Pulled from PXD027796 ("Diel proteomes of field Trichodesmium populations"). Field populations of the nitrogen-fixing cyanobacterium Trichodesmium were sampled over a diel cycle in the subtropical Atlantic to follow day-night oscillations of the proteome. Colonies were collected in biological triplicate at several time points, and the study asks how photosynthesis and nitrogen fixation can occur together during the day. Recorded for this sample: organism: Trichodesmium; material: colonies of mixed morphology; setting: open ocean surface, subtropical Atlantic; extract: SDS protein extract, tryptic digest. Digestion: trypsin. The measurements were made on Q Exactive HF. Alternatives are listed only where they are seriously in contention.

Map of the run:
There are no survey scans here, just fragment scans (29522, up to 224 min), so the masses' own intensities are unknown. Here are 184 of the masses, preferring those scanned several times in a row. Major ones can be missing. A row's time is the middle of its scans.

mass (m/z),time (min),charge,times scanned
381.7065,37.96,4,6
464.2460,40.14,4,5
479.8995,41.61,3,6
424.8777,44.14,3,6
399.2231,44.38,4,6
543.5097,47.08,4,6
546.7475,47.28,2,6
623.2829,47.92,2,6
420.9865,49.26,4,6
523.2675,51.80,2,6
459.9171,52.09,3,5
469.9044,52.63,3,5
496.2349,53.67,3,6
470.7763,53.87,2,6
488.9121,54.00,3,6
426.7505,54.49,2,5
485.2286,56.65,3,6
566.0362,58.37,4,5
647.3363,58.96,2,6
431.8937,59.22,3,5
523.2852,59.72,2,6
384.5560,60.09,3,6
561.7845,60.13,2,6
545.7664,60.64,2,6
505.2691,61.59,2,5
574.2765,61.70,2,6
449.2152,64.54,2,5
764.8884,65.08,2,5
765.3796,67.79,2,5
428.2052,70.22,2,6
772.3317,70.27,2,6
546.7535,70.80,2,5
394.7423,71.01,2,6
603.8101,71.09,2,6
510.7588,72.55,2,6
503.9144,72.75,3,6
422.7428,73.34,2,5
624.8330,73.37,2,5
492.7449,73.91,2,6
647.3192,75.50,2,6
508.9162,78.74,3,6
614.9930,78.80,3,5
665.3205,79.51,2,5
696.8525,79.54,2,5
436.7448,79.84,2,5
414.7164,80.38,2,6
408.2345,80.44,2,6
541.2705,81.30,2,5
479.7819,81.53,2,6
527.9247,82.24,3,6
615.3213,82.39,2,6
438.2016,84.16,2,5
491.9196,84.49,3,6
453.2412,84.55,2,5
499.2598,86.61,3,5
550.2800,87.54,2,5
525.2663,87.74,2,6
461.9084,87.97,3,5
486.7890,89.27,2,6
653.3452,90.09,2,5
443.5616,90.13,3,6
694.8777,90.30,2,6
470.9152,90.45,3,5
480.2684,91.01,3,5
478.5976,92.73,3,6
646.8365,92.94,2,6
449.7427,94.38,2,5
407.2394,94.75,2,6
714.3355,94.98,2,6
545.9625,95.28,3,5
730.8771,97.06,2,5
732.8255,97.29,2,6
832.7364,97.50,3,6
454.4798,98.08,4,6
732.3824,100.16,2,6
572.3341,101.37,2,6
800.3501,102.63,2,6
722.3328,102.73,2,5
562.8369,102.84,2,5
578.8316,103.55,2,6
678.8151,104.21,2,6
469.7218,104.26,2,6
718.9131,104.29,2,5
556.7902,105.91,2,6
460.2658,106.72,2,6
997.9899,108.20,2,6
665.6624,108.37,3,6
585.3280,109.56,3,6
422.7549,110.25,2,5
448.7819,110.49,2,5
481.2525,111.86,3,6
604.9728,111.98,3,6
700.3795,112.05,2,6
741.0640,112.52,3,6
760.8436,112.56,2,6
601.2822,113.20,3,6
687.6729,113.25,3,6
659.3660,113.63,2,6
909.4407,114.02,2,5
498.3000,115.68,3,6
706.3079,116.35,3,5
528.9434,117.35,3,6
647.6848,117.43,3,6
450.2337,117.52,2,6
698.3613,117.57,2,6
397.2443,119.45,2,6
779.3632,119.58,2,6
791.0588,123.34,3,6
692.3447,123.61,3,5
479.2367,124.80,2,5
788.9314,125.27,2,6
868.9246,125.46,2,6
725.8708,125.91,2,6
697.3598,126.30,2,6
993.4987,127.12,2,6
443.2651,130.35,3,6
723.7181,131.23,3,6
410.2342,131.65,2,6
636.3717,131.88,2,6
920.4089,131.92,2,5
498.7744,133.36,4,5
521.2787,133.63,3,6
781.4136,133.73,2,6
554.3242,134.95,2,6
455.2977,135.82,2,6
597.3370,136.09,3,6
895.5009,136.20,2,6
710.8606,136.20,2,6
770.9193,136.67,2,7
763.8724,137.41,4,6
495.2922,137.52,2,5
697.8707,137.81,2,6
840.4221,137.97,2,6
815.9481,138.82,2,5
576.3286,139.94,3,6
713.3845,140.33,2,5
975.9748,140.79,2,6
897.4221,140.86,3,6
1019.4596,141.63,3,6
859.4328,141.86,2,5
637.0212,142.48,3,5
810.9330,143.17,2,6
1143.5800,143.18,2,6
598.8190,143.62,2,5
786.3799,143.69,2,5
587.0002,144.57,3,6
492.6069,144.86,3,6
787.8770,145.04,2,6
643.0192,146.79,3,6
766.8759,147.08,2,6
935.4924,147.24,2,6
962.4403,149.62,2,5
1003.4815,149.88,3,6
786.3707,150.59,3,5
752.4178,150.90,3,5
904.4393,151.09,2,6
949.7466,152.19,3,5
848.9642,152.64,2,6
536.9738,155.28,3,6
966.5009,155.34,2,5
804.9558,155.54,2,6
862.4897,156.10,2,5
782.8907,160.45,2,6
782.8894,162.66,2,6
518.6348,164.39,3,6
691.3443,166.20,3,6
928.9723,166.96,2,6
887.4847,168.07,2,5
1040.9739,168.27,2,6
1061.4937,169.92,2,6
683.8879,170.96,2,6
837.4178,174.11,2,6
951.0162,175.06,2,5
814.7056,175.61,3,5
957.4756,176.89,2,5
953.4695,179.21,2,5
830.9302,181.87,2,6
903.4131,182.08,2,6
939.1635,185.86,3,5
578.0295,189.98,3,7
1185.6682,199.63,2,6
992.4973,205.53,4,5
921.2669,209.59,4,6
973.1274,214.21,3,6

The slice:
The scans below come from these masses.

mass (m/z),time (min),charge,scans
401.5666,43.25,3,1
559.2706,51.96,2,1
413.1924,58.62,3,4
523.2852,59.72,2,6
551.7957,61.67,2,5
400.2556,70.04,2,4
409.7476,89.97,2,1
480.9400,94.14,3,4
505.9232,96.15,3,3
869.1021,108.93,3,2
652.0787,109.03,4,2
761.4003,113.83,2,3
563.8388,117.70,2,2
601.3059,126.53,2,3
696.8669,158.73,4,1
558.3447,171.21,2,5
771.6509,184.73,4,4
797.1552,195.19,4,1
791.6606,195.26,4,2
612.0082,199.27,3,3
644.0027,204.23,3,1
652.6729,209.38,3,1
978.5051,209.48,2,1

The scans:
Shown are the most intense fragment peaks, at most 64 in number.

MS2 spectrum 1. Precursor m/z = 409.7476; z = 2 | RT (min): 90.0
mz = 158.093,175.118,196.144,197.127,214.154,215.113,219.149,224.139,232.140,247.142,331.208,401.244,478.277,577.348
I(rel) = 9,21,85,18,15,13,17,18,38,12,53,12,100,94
Fragment ions: 175.118 is y1; 232.140 is y2; 331.208 is y3; 478.277 is y4; 577.348 is y5; 158.093 is y1-NH3; 215.113 is y2-NH3; 224.139 is b2-H2O; 214.154 is a2; 219.149 is VF-CO internal; 247.142 is VF internal
Matches:
1. QIVFVGR (fairly high)

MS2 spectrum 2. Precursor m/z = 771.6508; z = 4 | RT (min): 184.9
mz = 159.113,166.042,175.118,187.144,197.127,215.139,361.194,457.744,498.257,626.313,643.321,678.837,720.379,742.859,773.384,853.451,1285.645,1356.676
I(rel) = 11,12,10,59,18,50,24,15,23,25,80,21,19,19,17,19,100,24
Fragment ions: 175.118 is y1; 361.194 is y2; 498.257 is y3; 626.313 is y4; 853.451 is y6; 1285.645 is y10; 643.321 is y10++; 1356.676 is y11; 678.837 is y11++; 742.859 is y12++; 215.139 is b2; 197.127 is b2-H2O; 187.144 is a2
Matches:
1. ITEDDEKKLLEATIQAPTSFNIQHWR (fairly high)

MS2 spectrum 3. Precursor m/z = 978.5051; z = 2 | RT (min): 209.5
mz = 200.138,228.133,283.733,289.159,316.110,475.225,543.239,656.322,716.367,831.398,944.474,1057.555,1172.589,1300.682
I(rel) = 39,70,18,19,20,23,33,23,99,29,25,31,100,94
Fragment ions: 289.159 is y3; 475.225 is y5; 716.367 is y7; 831.398 is y8; 944.474 is y9; 1057.555 is y10; 1172.589 is y11; 1300.682 is y12; 228.133 is b2; 543.239 is b5; 656.322 is b6; 200.138 is a2; 316.110 is ADE internal
Matches:
1. NLADEIKDLLDQLGEGGR (high)

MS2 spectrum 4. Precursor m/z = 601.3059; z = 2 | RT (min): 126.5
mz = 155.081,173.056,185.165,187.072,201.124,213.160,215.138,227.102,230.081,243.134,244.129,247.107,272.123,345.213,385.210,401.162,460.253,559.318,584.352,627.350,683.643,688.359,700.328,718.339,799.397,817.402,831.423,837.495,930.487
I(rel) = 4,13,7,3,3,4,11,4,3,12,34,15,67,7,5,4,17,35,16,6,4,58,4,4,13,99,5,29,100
Fragment ions: 460.253 is y4; 559.318 is y5; 688.359 is y6; 817.402 is y7; 930.487 is y8; 173.056 is b2; 272.123 is b3; 385.210 is b4; 799.397 is y7-H2O; 244.129 is a3; 185.165 is VI-CO internal; 187.072 is GE internal; 213.160 is VI internal; 215.138 is IE-CO internal; 243.134 is IE internal
Matches:
1. DGVIEEVRGEV (high)

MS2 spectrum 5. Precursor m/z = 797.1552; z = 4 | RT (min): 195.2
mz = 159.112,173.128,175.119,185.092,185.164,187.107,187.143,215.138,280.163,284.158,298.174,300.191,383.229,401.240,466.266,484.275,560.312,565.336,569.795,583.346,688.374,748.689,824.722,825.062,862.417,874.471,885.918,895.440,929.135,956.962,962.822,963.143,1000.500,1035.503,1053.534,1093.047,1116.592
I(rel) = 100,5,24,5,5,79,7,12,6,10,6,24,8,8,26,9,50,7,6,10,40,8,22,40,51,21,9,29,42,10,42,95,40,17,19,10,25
Fragment ions: 175.119 is y1; 560.312 is y5; 688.374 is y6; 874.471 is y8; 1116.592 is y10; 1053.534 is y20++; 824.722 is y24+++; 862.417 is y25+++; 895.440 is y26+++; 929.135 is y27+++; 962.822 is y28+++; 1000.500 is y29+++; 187.107 is b2; 300.191 is b3; 401.240 is b4; 1035.503 is b21++; 383.229 is b4-H2O; 484.275 is b5-H2O; 583.346 is b6-H2O; 159.112 is a2; 185.092 is PS internal; 187.143 is IT-CO internal; 215.138 is IT internal; 825.062 is y24+++ 13C
Matches:
1. SVITTVISAADAAGRFPSTSDLESVQGSIQR with a sodium ion in place of a proton (+21.982 Da) (unlocalised) (low)

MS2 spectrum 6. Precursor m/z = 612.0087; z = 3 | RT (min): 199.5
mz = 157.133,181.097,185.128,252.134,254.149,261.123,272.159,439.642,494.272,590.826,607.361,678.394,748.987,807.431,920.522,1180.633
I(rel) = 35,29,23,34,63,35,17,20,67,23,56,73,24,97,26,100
Fragment ions: no assignments
Matches: no confident match

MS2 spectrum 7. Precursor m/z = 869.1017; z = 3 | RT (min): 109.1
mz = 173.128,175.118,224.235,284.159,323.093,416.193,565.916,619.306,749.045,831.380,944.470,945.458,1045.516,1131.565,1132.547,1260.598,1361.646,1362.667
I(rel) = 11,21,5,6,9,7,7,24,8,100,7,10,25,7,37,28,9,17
Fragment ions: 175.118 is y1; 619.306 is y5; 831.380 is y7; 416.193 is y7++; 944.470 is y8; 1045.516 is y9; 1132.547 is y10; 1260.598 is y12; 1361.646 is y13; 945.458 is y18++; 1131.565 is b11
Matches:
1. DKGTGKEQSISITGASTLPDTEVDR (fairly high)

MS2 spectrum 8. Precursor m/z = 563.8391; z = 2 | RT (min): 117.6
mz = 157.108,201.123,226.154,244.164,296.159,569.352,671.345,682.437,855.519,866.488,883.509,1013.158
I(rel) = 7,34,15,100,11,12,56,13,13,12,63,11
Fragment ions: 244.164 is y2; 569.352 is b4; 682.437 is b5; 883.509 is b7; 226.154 is y2-H2O; 866.488 is b7-NH3; 855.519 is a7; 201.123 is LS internal
Matches:
1. R(me)WVLLSNPK (very low)

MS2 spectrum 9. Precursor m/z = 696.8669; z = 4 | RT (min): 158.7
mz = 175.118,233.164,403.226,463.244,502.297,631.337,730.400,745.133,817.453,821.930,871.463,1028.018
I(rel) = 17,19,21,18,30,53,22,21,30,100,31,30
Fragment ions: 175.118 is y1; 403.226 is y3; 502.297 is y4; 631.337 is y5; 730.400 is y6; 821.930 is b15++; 871.463 is b16++; 1028.018 is b19++
Matches:
1. LRVEGPATVTAD(me)RFDVPSEVEVIDR (very low)
2. LRVEGPATVTADRFD(me)VPSEVEVIDR (very low)
3. LR(me)VEGPATVTADRFDVPSEVEVIDR (very low)
4. LRVEGPATVTADR(me)FDVPSEVEVIDR (very low)

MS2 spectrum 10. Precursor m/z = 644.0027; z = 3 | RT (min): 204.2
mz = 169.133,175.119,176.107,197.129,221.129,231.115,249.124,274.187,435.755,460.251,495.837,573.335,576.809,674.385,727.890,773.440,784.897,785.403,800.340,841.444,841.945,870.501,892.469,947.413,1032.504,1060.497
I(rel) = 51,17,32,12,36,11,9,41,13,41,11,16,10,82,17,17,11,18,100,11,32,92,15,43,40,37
Fragment ions: 175.119 is y1; 274.187 is y2; 460.251 is y4; 573.335 is y5; 674.385 is y6; 773.440 is y7; 870.501 is y8; 435.755 is y8++; 784.897 is y14++; 841.444 is y15++; 249.124 is b2; 800.340 is b7; 947.413 is b8; 1060.497 is b9; 231.115 is b2-H2O; 221.129 is a2; 1032.504 is a9; 169.133 is PV-CO internal; 197.129 is PV internal; 785.403 is y14++ 13C
Matches:
1. FTIDVSDFIPVTLGEVR + a sodium ion in place of a proton (+21.982 Da) (site open) (fairly high)

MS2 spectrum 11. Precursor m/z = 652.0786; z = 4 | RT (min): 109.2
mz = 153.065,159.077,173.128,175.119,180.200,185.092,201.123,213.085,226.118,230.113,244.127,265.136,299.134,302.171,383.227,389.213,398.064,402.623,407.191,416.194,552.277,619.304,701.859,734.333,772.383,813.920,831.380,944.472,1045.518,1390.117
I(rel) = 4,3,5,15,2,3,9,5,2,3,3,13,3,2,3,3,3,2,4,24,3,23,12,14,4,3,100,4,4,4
The same neutral mass as scan 7, in a different charge state and at about the same time. Shared peaks include that scan's y1, y5, y7, y7++, y8 and y9.
Fragment ions: 175.119 is y1; 389.213 is y3; 619.304 is y5; 734.333 is y6; 831.380 is y7; 416.194 is y7++; 944.472 is y8; 1045.518 is y9; 244.127 is b2; 230.113 is b5++; 701.859 is b14++; 407.191 is y7-H2O++; 226.118 is b2-H2O; 772.383 is b16-NH3++; 159.077 is GT internal; 173.128 is SI-CO internal; 185.092 is PD-CO internal; 201.123 is SI internal; 213.085 is PD internal; 302.171 is SIT internal
Matches:
1. DKGTGKEQSISITGASTLPDTEVDR (fairly high)

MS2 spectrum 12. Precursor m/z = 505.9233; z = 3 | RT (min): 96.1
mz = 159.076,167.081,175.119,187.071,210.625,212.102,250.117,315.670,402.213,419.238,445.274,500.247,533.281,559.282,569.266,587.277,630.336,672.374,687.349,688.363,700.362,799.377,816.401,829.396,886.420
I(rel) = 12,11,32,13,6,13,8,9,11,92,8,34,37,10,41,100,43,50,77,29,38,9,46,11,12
Fragment ions: no assignments
Matches: no reliable match

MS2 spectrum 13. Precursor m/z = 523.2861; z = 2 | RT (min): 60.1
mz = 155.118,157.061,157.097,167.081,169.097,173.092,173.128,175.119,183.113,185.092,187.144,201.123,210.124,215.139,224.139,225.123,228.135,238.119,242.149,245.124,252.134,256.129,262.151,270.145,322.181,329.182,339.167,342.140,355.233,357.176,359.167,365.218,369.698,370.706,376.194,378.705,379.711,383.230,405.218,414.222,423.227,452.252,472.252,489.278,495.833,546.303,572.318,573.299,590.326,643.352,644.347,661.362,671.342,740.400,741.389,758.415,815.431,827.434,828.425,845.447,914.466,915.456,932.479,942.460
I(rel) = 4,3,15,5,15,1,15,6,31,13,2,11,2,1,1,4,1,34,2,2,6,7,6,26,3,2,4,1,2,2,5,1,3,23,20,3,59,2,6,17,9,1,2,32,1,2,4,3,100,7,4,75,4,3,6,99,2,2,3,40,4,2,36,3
Fragment ions: 175.119 is y1; 262.151 is y2; 376.194 is y3; 489.278 is y4; 590.326 is y5; 661.362 is y6; 758.415 is y7; 379.711 is y7++; 845.447 is y8; 423.227 is y8++; 932.479 is y9; 201.123 is b2; 245.124 is y2-NH3; 359.167 is y3-NH3; 472.252 is y4-NH3; 572.318 is y5-H2O; 573.299 is y5-NH3; 643.352 is y6-H2O; 322.181 is y6-H2O++; 740.400 is y7-H2O; 741.389 is y7-NH3; 370.706 is y7-H2O++; 827.434 is y8-H2O; 828.425 is y8-NH3; 414.222 is y8-H2O++; 914.466 is y9-H2O; 915.456 is y9-NH3; 183.113 is b2-H2O; 270.145 is b3-H2O; 173.128 is a2; 157.097 is SP-CO internal; 167.081 is SP-H2O internal; 169.097 is PA internal; 173.092 is AT internal; 185.092 is SP internal; 187.144 is TL-CO internal; 215.139 is TL internal; 228.135 is LN internal; 238.119 is SPA-H2O internal; 256.129 is SPA internal; 329.182 is TLN internal; 357.176 is SPAT internal; 383.230 is PATL internal
Matches:
1. LSSPATLNSR (high)

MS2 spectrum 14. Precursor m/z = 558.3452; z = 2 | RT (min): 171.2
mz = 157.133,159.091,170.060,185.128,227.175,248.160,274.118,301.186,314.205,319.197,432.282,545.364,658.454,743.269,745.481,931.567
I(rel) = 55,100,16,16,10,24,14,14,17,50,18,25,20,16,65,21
Fragment ions: 248.160 is y2; 319.197 is y3; 432.282 is y4; 545.364 is y5; 658.454 is y6; 745.481 is y7; 931.567 is y8; 185.128 is b2; 301.186 is y3-H2O; 157.133 is a2; 227.175 is II internal; 274.118 is WS internal; 314.205 is SII internal; 159.091 is immonium W
Matches:
1. LAWSIIIATK (high)

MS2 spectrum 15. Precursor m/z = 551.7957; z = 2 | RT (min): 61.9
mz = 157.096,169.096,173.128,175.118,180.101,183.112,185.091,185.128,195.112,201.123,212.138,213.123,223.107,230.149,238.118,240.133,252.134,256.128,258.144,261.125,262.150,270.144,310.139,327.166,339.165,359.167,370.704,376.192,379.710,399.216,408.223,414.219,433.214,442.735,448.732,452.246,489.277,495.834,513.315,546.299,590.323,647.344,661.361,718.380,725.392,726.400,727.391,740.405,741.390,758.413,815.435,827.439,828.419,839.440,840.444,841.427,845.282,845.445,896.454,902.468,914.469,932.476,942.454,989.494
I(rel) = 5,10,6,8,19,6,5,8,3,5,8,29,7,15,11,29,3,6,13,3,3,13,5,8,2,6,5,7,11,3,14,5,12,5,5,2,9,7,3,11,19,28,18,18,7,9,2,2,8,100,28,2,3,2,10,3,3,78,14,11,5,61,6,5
Relative to scan 13, the neutral mass is about 57.02 Da heavier. Recurring here: that scan's y3, y4, y5, y6, y7, y7++, y8 and y9. Moved by the same mass: that scan's b2 to 258.144.
Fragment ions: 175.118 is y1; 262.150 is y2; 376.192 is y3; 489.277 is y4; 590.323 is y5; 661.361 is y6; 758.413 is y7; 379.710 is y7++; 845.445 is y8; 932.476 is y9; 258.144 is b2; 727.391 is b7; 359.167 is y3-NH3; 740.405 is y7-H2O; 741.390 is y7-NH3; 370.704 is y7-H2O++; 827.439 is y8-H2O; 828.419 is y8-NH3; 414.219 is y8-H2O++; 914.469 is y9-H2O; 240.133 is b2-H2O; 327.166 is b3-H2O; 230.149 is a2; 157.096 is SP-CO internal; 169.096 is PA internal; 185.091 is SP internal; 238.118 is SPA-H2O internal; 252.134 is PAT-H2O internal; 256.128 is SPA internal; 270.144 is PAT internal
Matches:
1. (cam)-LSSPATLNSR (medium)

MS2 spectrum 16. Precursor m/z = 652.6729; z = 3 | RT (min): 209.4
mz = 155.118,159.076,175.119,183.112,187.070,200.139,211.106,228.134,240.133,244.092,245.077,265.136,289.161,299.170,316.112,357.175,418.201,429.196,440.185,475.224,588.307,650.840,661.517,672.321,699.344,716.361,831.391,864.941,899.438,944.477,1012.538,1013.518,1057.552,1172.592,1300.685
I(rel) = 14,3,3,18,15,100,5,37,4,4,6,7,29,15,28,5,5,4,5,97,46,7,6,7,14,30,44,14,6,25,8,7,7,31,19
The same neutral mass as scan 3, in a different charge state and at about the same time. Recurring here: scan 3's y3, y5, y7, y8, y9, y10, y11 and y12.
Fragment ions: 175.119 is y1; 289.161 is y3; 418.201 is y4; 475.224 is y5; 588.307 is y6; 716.361 is y7; 831.391 is y8; 944.477 is y9; 1057.552 is y10; 1172.592 is y11; 1300.685 is y12; 650.840 is y12++; 864.941 is y16++; 228.134 is b2; 299.170 is b3; 899.438 is b8; 1012.538 is b9; 699.344 is y7-NH3; 211.106 is b2-NH3; 200.139 is a2; 159.076 is AD-CO internal; 187.070 is AD internal; 244.092 is DQ internal; 245.077 is DE internal; 316.112 is ADE internal; 357.175 is LDQ internal; 429.196 is LADE internal
Matches:
1. NLADEIKDLLDQLGEGGR (high)

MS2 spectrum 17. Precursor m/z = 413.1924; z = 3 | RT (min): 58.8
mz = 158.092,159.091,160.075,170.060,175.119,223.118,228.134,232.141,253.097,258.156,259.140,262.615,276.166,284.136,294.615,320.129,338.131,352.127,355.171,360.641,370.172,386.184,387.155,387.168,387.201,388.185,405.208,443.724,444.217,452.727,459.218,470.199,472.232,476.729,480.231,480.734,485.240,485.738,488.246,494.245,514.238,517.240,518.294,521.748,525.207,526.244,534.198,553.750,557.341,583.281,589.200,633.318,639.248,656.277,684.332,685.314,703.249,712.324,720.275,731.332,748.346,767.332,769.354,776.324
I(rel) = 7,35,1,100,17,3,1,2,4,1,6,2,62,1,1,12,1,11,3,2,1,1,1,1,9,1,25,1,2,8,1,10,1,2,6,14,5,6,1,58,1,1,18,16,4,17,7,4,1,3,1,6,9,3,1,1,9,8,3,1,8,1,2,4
Fragment ions: 175.119 is y1; 276.166 is y2; 405.208 is y3; 518.294 is y4; 633.318 is y5; 748.346 is y6; 452.727 is y7++; 526.244 is y8++; 720.275 is b5; 360.641 is b5++; 158.092 is y1-NH3; 258.156 is y2-H2O; 259.140 is y2-NH3; 387.201 is y3-H2O; 388.185 is y3-NH3; 443.724 is y7-H2O++; 444.217 is y7-NH3++; 494.245 is y8-CH4SO++; 517.240 is y8-H2O++; 294.615 is b4-NH3++; 656.277 is b5-CH4SO; 703.249 is b5-NH3; 352.127 is b5-NH3++; 534.198 is M(ox)RDD internal; 159.091 is immonium W
Matches:
1. WM(ox)RDDLETR (high)

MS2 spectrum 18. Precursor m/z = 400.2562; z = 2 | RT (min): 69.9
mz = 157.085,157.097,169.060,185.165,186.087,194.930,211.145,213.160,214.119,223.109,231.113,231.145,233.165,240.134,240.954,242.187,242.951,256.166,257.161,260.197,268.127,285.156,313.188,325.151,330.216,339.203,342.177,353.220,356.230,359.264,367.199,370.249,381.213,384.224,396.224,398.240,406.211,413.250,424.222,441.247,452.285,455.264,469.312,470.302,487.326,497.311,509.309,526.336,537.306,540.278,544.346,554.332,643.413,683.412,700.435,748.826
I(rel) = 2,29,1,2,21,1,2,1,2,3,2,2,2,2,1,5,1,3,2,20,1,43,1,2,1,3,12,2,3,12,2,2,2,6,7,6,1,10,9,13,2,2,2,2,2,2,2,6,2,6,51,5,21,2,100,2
Fragment ions: 260.197 is y2; 359.264 is y3; 487.326 is y4; 544.346 is y5; 643.413 is y6; 700.435 is y7; 157.097 is b2; 256.166 is b3; 313.188 is b4; 441.247 is b5; 242.187 is y2-H2O; 469.312 is y4-H2O; 470.302 is y4-NH3; 683.412 is y7-NH3; 424.222 is b5-NH3; 413.250 is a5; 185.165 is VI-CO internal; 186.087 is GQ internal; 213.160 is VI internal; 214.119 is GVG internal; 285.156 is VGQ internal; 342.177 is GVGQ internal; 384.224 is VGQV internal; 398.240 is GQVI internal
Matches:
1. VGVGQVIK (high)

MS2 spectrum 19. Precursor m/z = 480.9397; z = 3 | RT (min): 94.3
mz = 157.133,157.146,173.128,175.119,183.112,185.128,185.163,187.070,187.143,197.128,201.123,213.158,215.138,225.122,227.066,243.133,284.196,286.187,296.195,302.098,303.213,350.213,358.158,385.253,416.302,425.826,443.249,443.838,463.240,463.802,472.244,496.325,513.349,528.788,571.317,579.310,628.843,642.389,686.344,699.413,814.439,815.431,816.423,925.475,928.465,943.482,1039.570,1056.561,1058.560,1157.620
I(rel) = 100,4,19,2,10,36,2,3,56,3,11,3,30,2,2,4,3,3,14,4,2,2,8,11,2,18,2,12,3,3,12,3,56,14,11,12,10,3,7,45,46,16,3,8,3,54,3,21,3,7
Fragment ions: 303.213 is y2; 416.302 is y3; 513.349 is y4; 642.389 is y5; 699.413 is y6; 350.213 is y6++; 814.439 is y7; 943.482 is y8; 472.244 is y8++; 1056.561 is y9; 528.788 is y9++; 1157.620 is y10; 579.310 is y10++; 628.843 is y11++; 185.128 is b2; 284.196 is b3; 928.465 is b9; 286.187 is y2-NH3; 496.325 is y4-NH3; 925.475 is y8-H2O; 463.240 is y8-H2O++; 157.133 is a2; 173.128 is VT-CO internal; 183.112 is VT-H2O internal; 185.163 is IV-CO internal; 187.070 is GE internal; 187.143 is TL-CO internal; 197.128 is TL-H2O internal; 201.123 is VT internal; 213.158 is IV internal; 215.138 is TL internal; 225.122 is LE-H2O internal; 243.133 is LE internal; 302.098 is EDG internal; 358.158 is LED internal; 443.249 is VTLE internal
Matches:
1. AIVTLEDGEPIRK (high)

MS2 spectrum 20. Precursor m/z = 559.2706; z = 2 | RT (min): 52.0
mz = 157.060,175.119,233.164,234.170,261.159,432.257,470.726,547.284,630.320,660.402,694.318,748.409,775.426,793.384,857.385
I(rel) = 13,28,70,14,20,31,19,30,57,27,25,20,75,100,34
Fragment ions: 175.119 is y1; 432.257 is y3; 547.284 is y4; 694.318 is y5; 857.385 is y6; 261.159 is b2; 630.320 is y5-CH4SO; 793.384 is y6-CH4SO; 233.164 is a2
Matches:
1. IFYM(ox)DKER (high)

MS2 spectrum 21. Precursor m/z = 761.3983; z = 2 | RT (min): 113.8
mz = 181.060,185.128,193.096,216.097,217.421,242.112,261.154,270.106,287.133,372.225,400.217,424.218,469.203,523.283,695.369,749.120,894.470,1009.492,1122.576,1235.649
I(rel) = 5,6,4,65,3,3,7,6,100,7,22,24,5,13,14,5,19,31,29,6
Fragment ions: 261.154 is y2; 424.218 is y3; 523.283 is y4; 695.369 is y6; 894.470 is y9; 1009.492 is y10; 1122.576 is y11; 1235.649 is y12; 216.097 is b2; 287.133 is b3; 400.217 is b4; 270.106 is b3-NH3; 372.225 is a4; 185.128 is AL internal
Matches:
1. SQALIDGAATAVYNK (high)

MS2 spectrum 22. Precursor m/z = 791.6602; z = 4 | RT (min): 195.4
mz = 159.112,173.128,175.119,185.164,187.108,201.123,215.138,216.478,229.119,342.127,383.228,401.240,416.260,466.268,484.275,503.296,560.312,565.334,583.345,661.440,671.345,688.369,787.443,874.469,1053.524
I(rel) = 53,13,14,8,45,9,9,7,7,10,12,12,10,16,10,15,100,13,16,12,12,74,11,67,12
Fragment ions: 175.119 is y1; 416.260 is y3; 503.296 is y4; 560.312 is y5; 688.369 is y6; 787.443 is y7; 874.469 is y8; 1053.524 is y20++; 187.108 is b2; 401.240 is b4; 671.345 is y6-NH3; 383.228 is b4-H2O; 484.275 is b5-H2O; 583.345 is b6-H2O; 159.112 is a2; 173.128 is TV-CO internal; 201.123 is TV internal; 215.138 is IT internal; 229.119 is DL internal
Matches:
1. SVITTVISAADAAGRFPSTSDLESVQGSIQR (fairly high)

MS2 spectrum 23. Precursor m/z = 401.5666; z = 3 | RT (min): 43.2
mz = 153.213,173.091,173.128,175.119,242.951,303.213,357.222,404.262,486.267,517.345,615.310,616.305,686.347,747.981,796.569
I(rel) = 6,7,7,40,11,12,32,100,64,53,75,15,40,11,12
Fragment ions: 175.119 is y1; 303.213 is y2; 404.262 is y3; 517.345 is y4; 357.222 is b3; 486.267 is b4; 615.310 is b5; 686.347 is b6
Matches:
1. RTVEEAITKR (high)

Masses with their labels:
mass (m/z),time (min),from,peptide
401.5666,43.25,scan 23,RTVEEAITKR
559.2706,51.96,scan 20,IFYM(ox)DKER
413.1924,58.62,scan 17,WM(ox)RDDLETR
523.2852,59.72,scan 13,LSSPATLNSR
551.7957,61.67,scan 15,(cam)-LSSPATLNSR (uncertain)
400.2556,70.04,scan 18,VGVGQVIK
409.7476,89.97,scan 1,QIVFVGR
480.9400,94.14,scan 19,AIVTLEDGEPIRK
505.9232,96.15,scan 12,unlabelled
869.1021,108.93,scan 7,DKGTGKEQSISITGASTLPDTEVDR
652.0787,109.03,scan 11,DKGTGKEQSISITGASTLPDTEVDR
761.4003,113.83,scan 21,SQALIDGAATAVYNK
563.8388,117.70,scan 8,R(me)WVLLSNPK (only a guess)
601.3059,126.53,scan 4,DGVIEEVRGEV
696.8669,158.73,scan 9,LRVEGPATVTAD(me)RFDVPSEVEVIDR (only a guess)
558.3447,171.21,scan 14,LAWSIIIATK
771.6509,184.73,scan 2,ITEDDEKKLLEATIQAPTSFNIQHWR
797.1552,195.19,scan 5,"SVITTVISAADAAGRFPSTSDLESVQGSIQR plus a sodium ion in place of a proton (+21.982 Da), site not determined (only a guess)"
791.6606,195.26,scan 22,SVITTVISAADAAGRFPSTSDLESVQGSIQR
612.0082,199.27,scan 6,unlabelled
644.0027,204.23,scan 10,FTIDVSDFIPVTLGEVR with a sodium ion in place of a proton (+21.982 Da); the site is not settled
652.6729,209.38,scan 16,NLADEIKDLLDQLGEGGR
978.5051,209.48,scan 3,NLADEIKDLLDQLGEGGR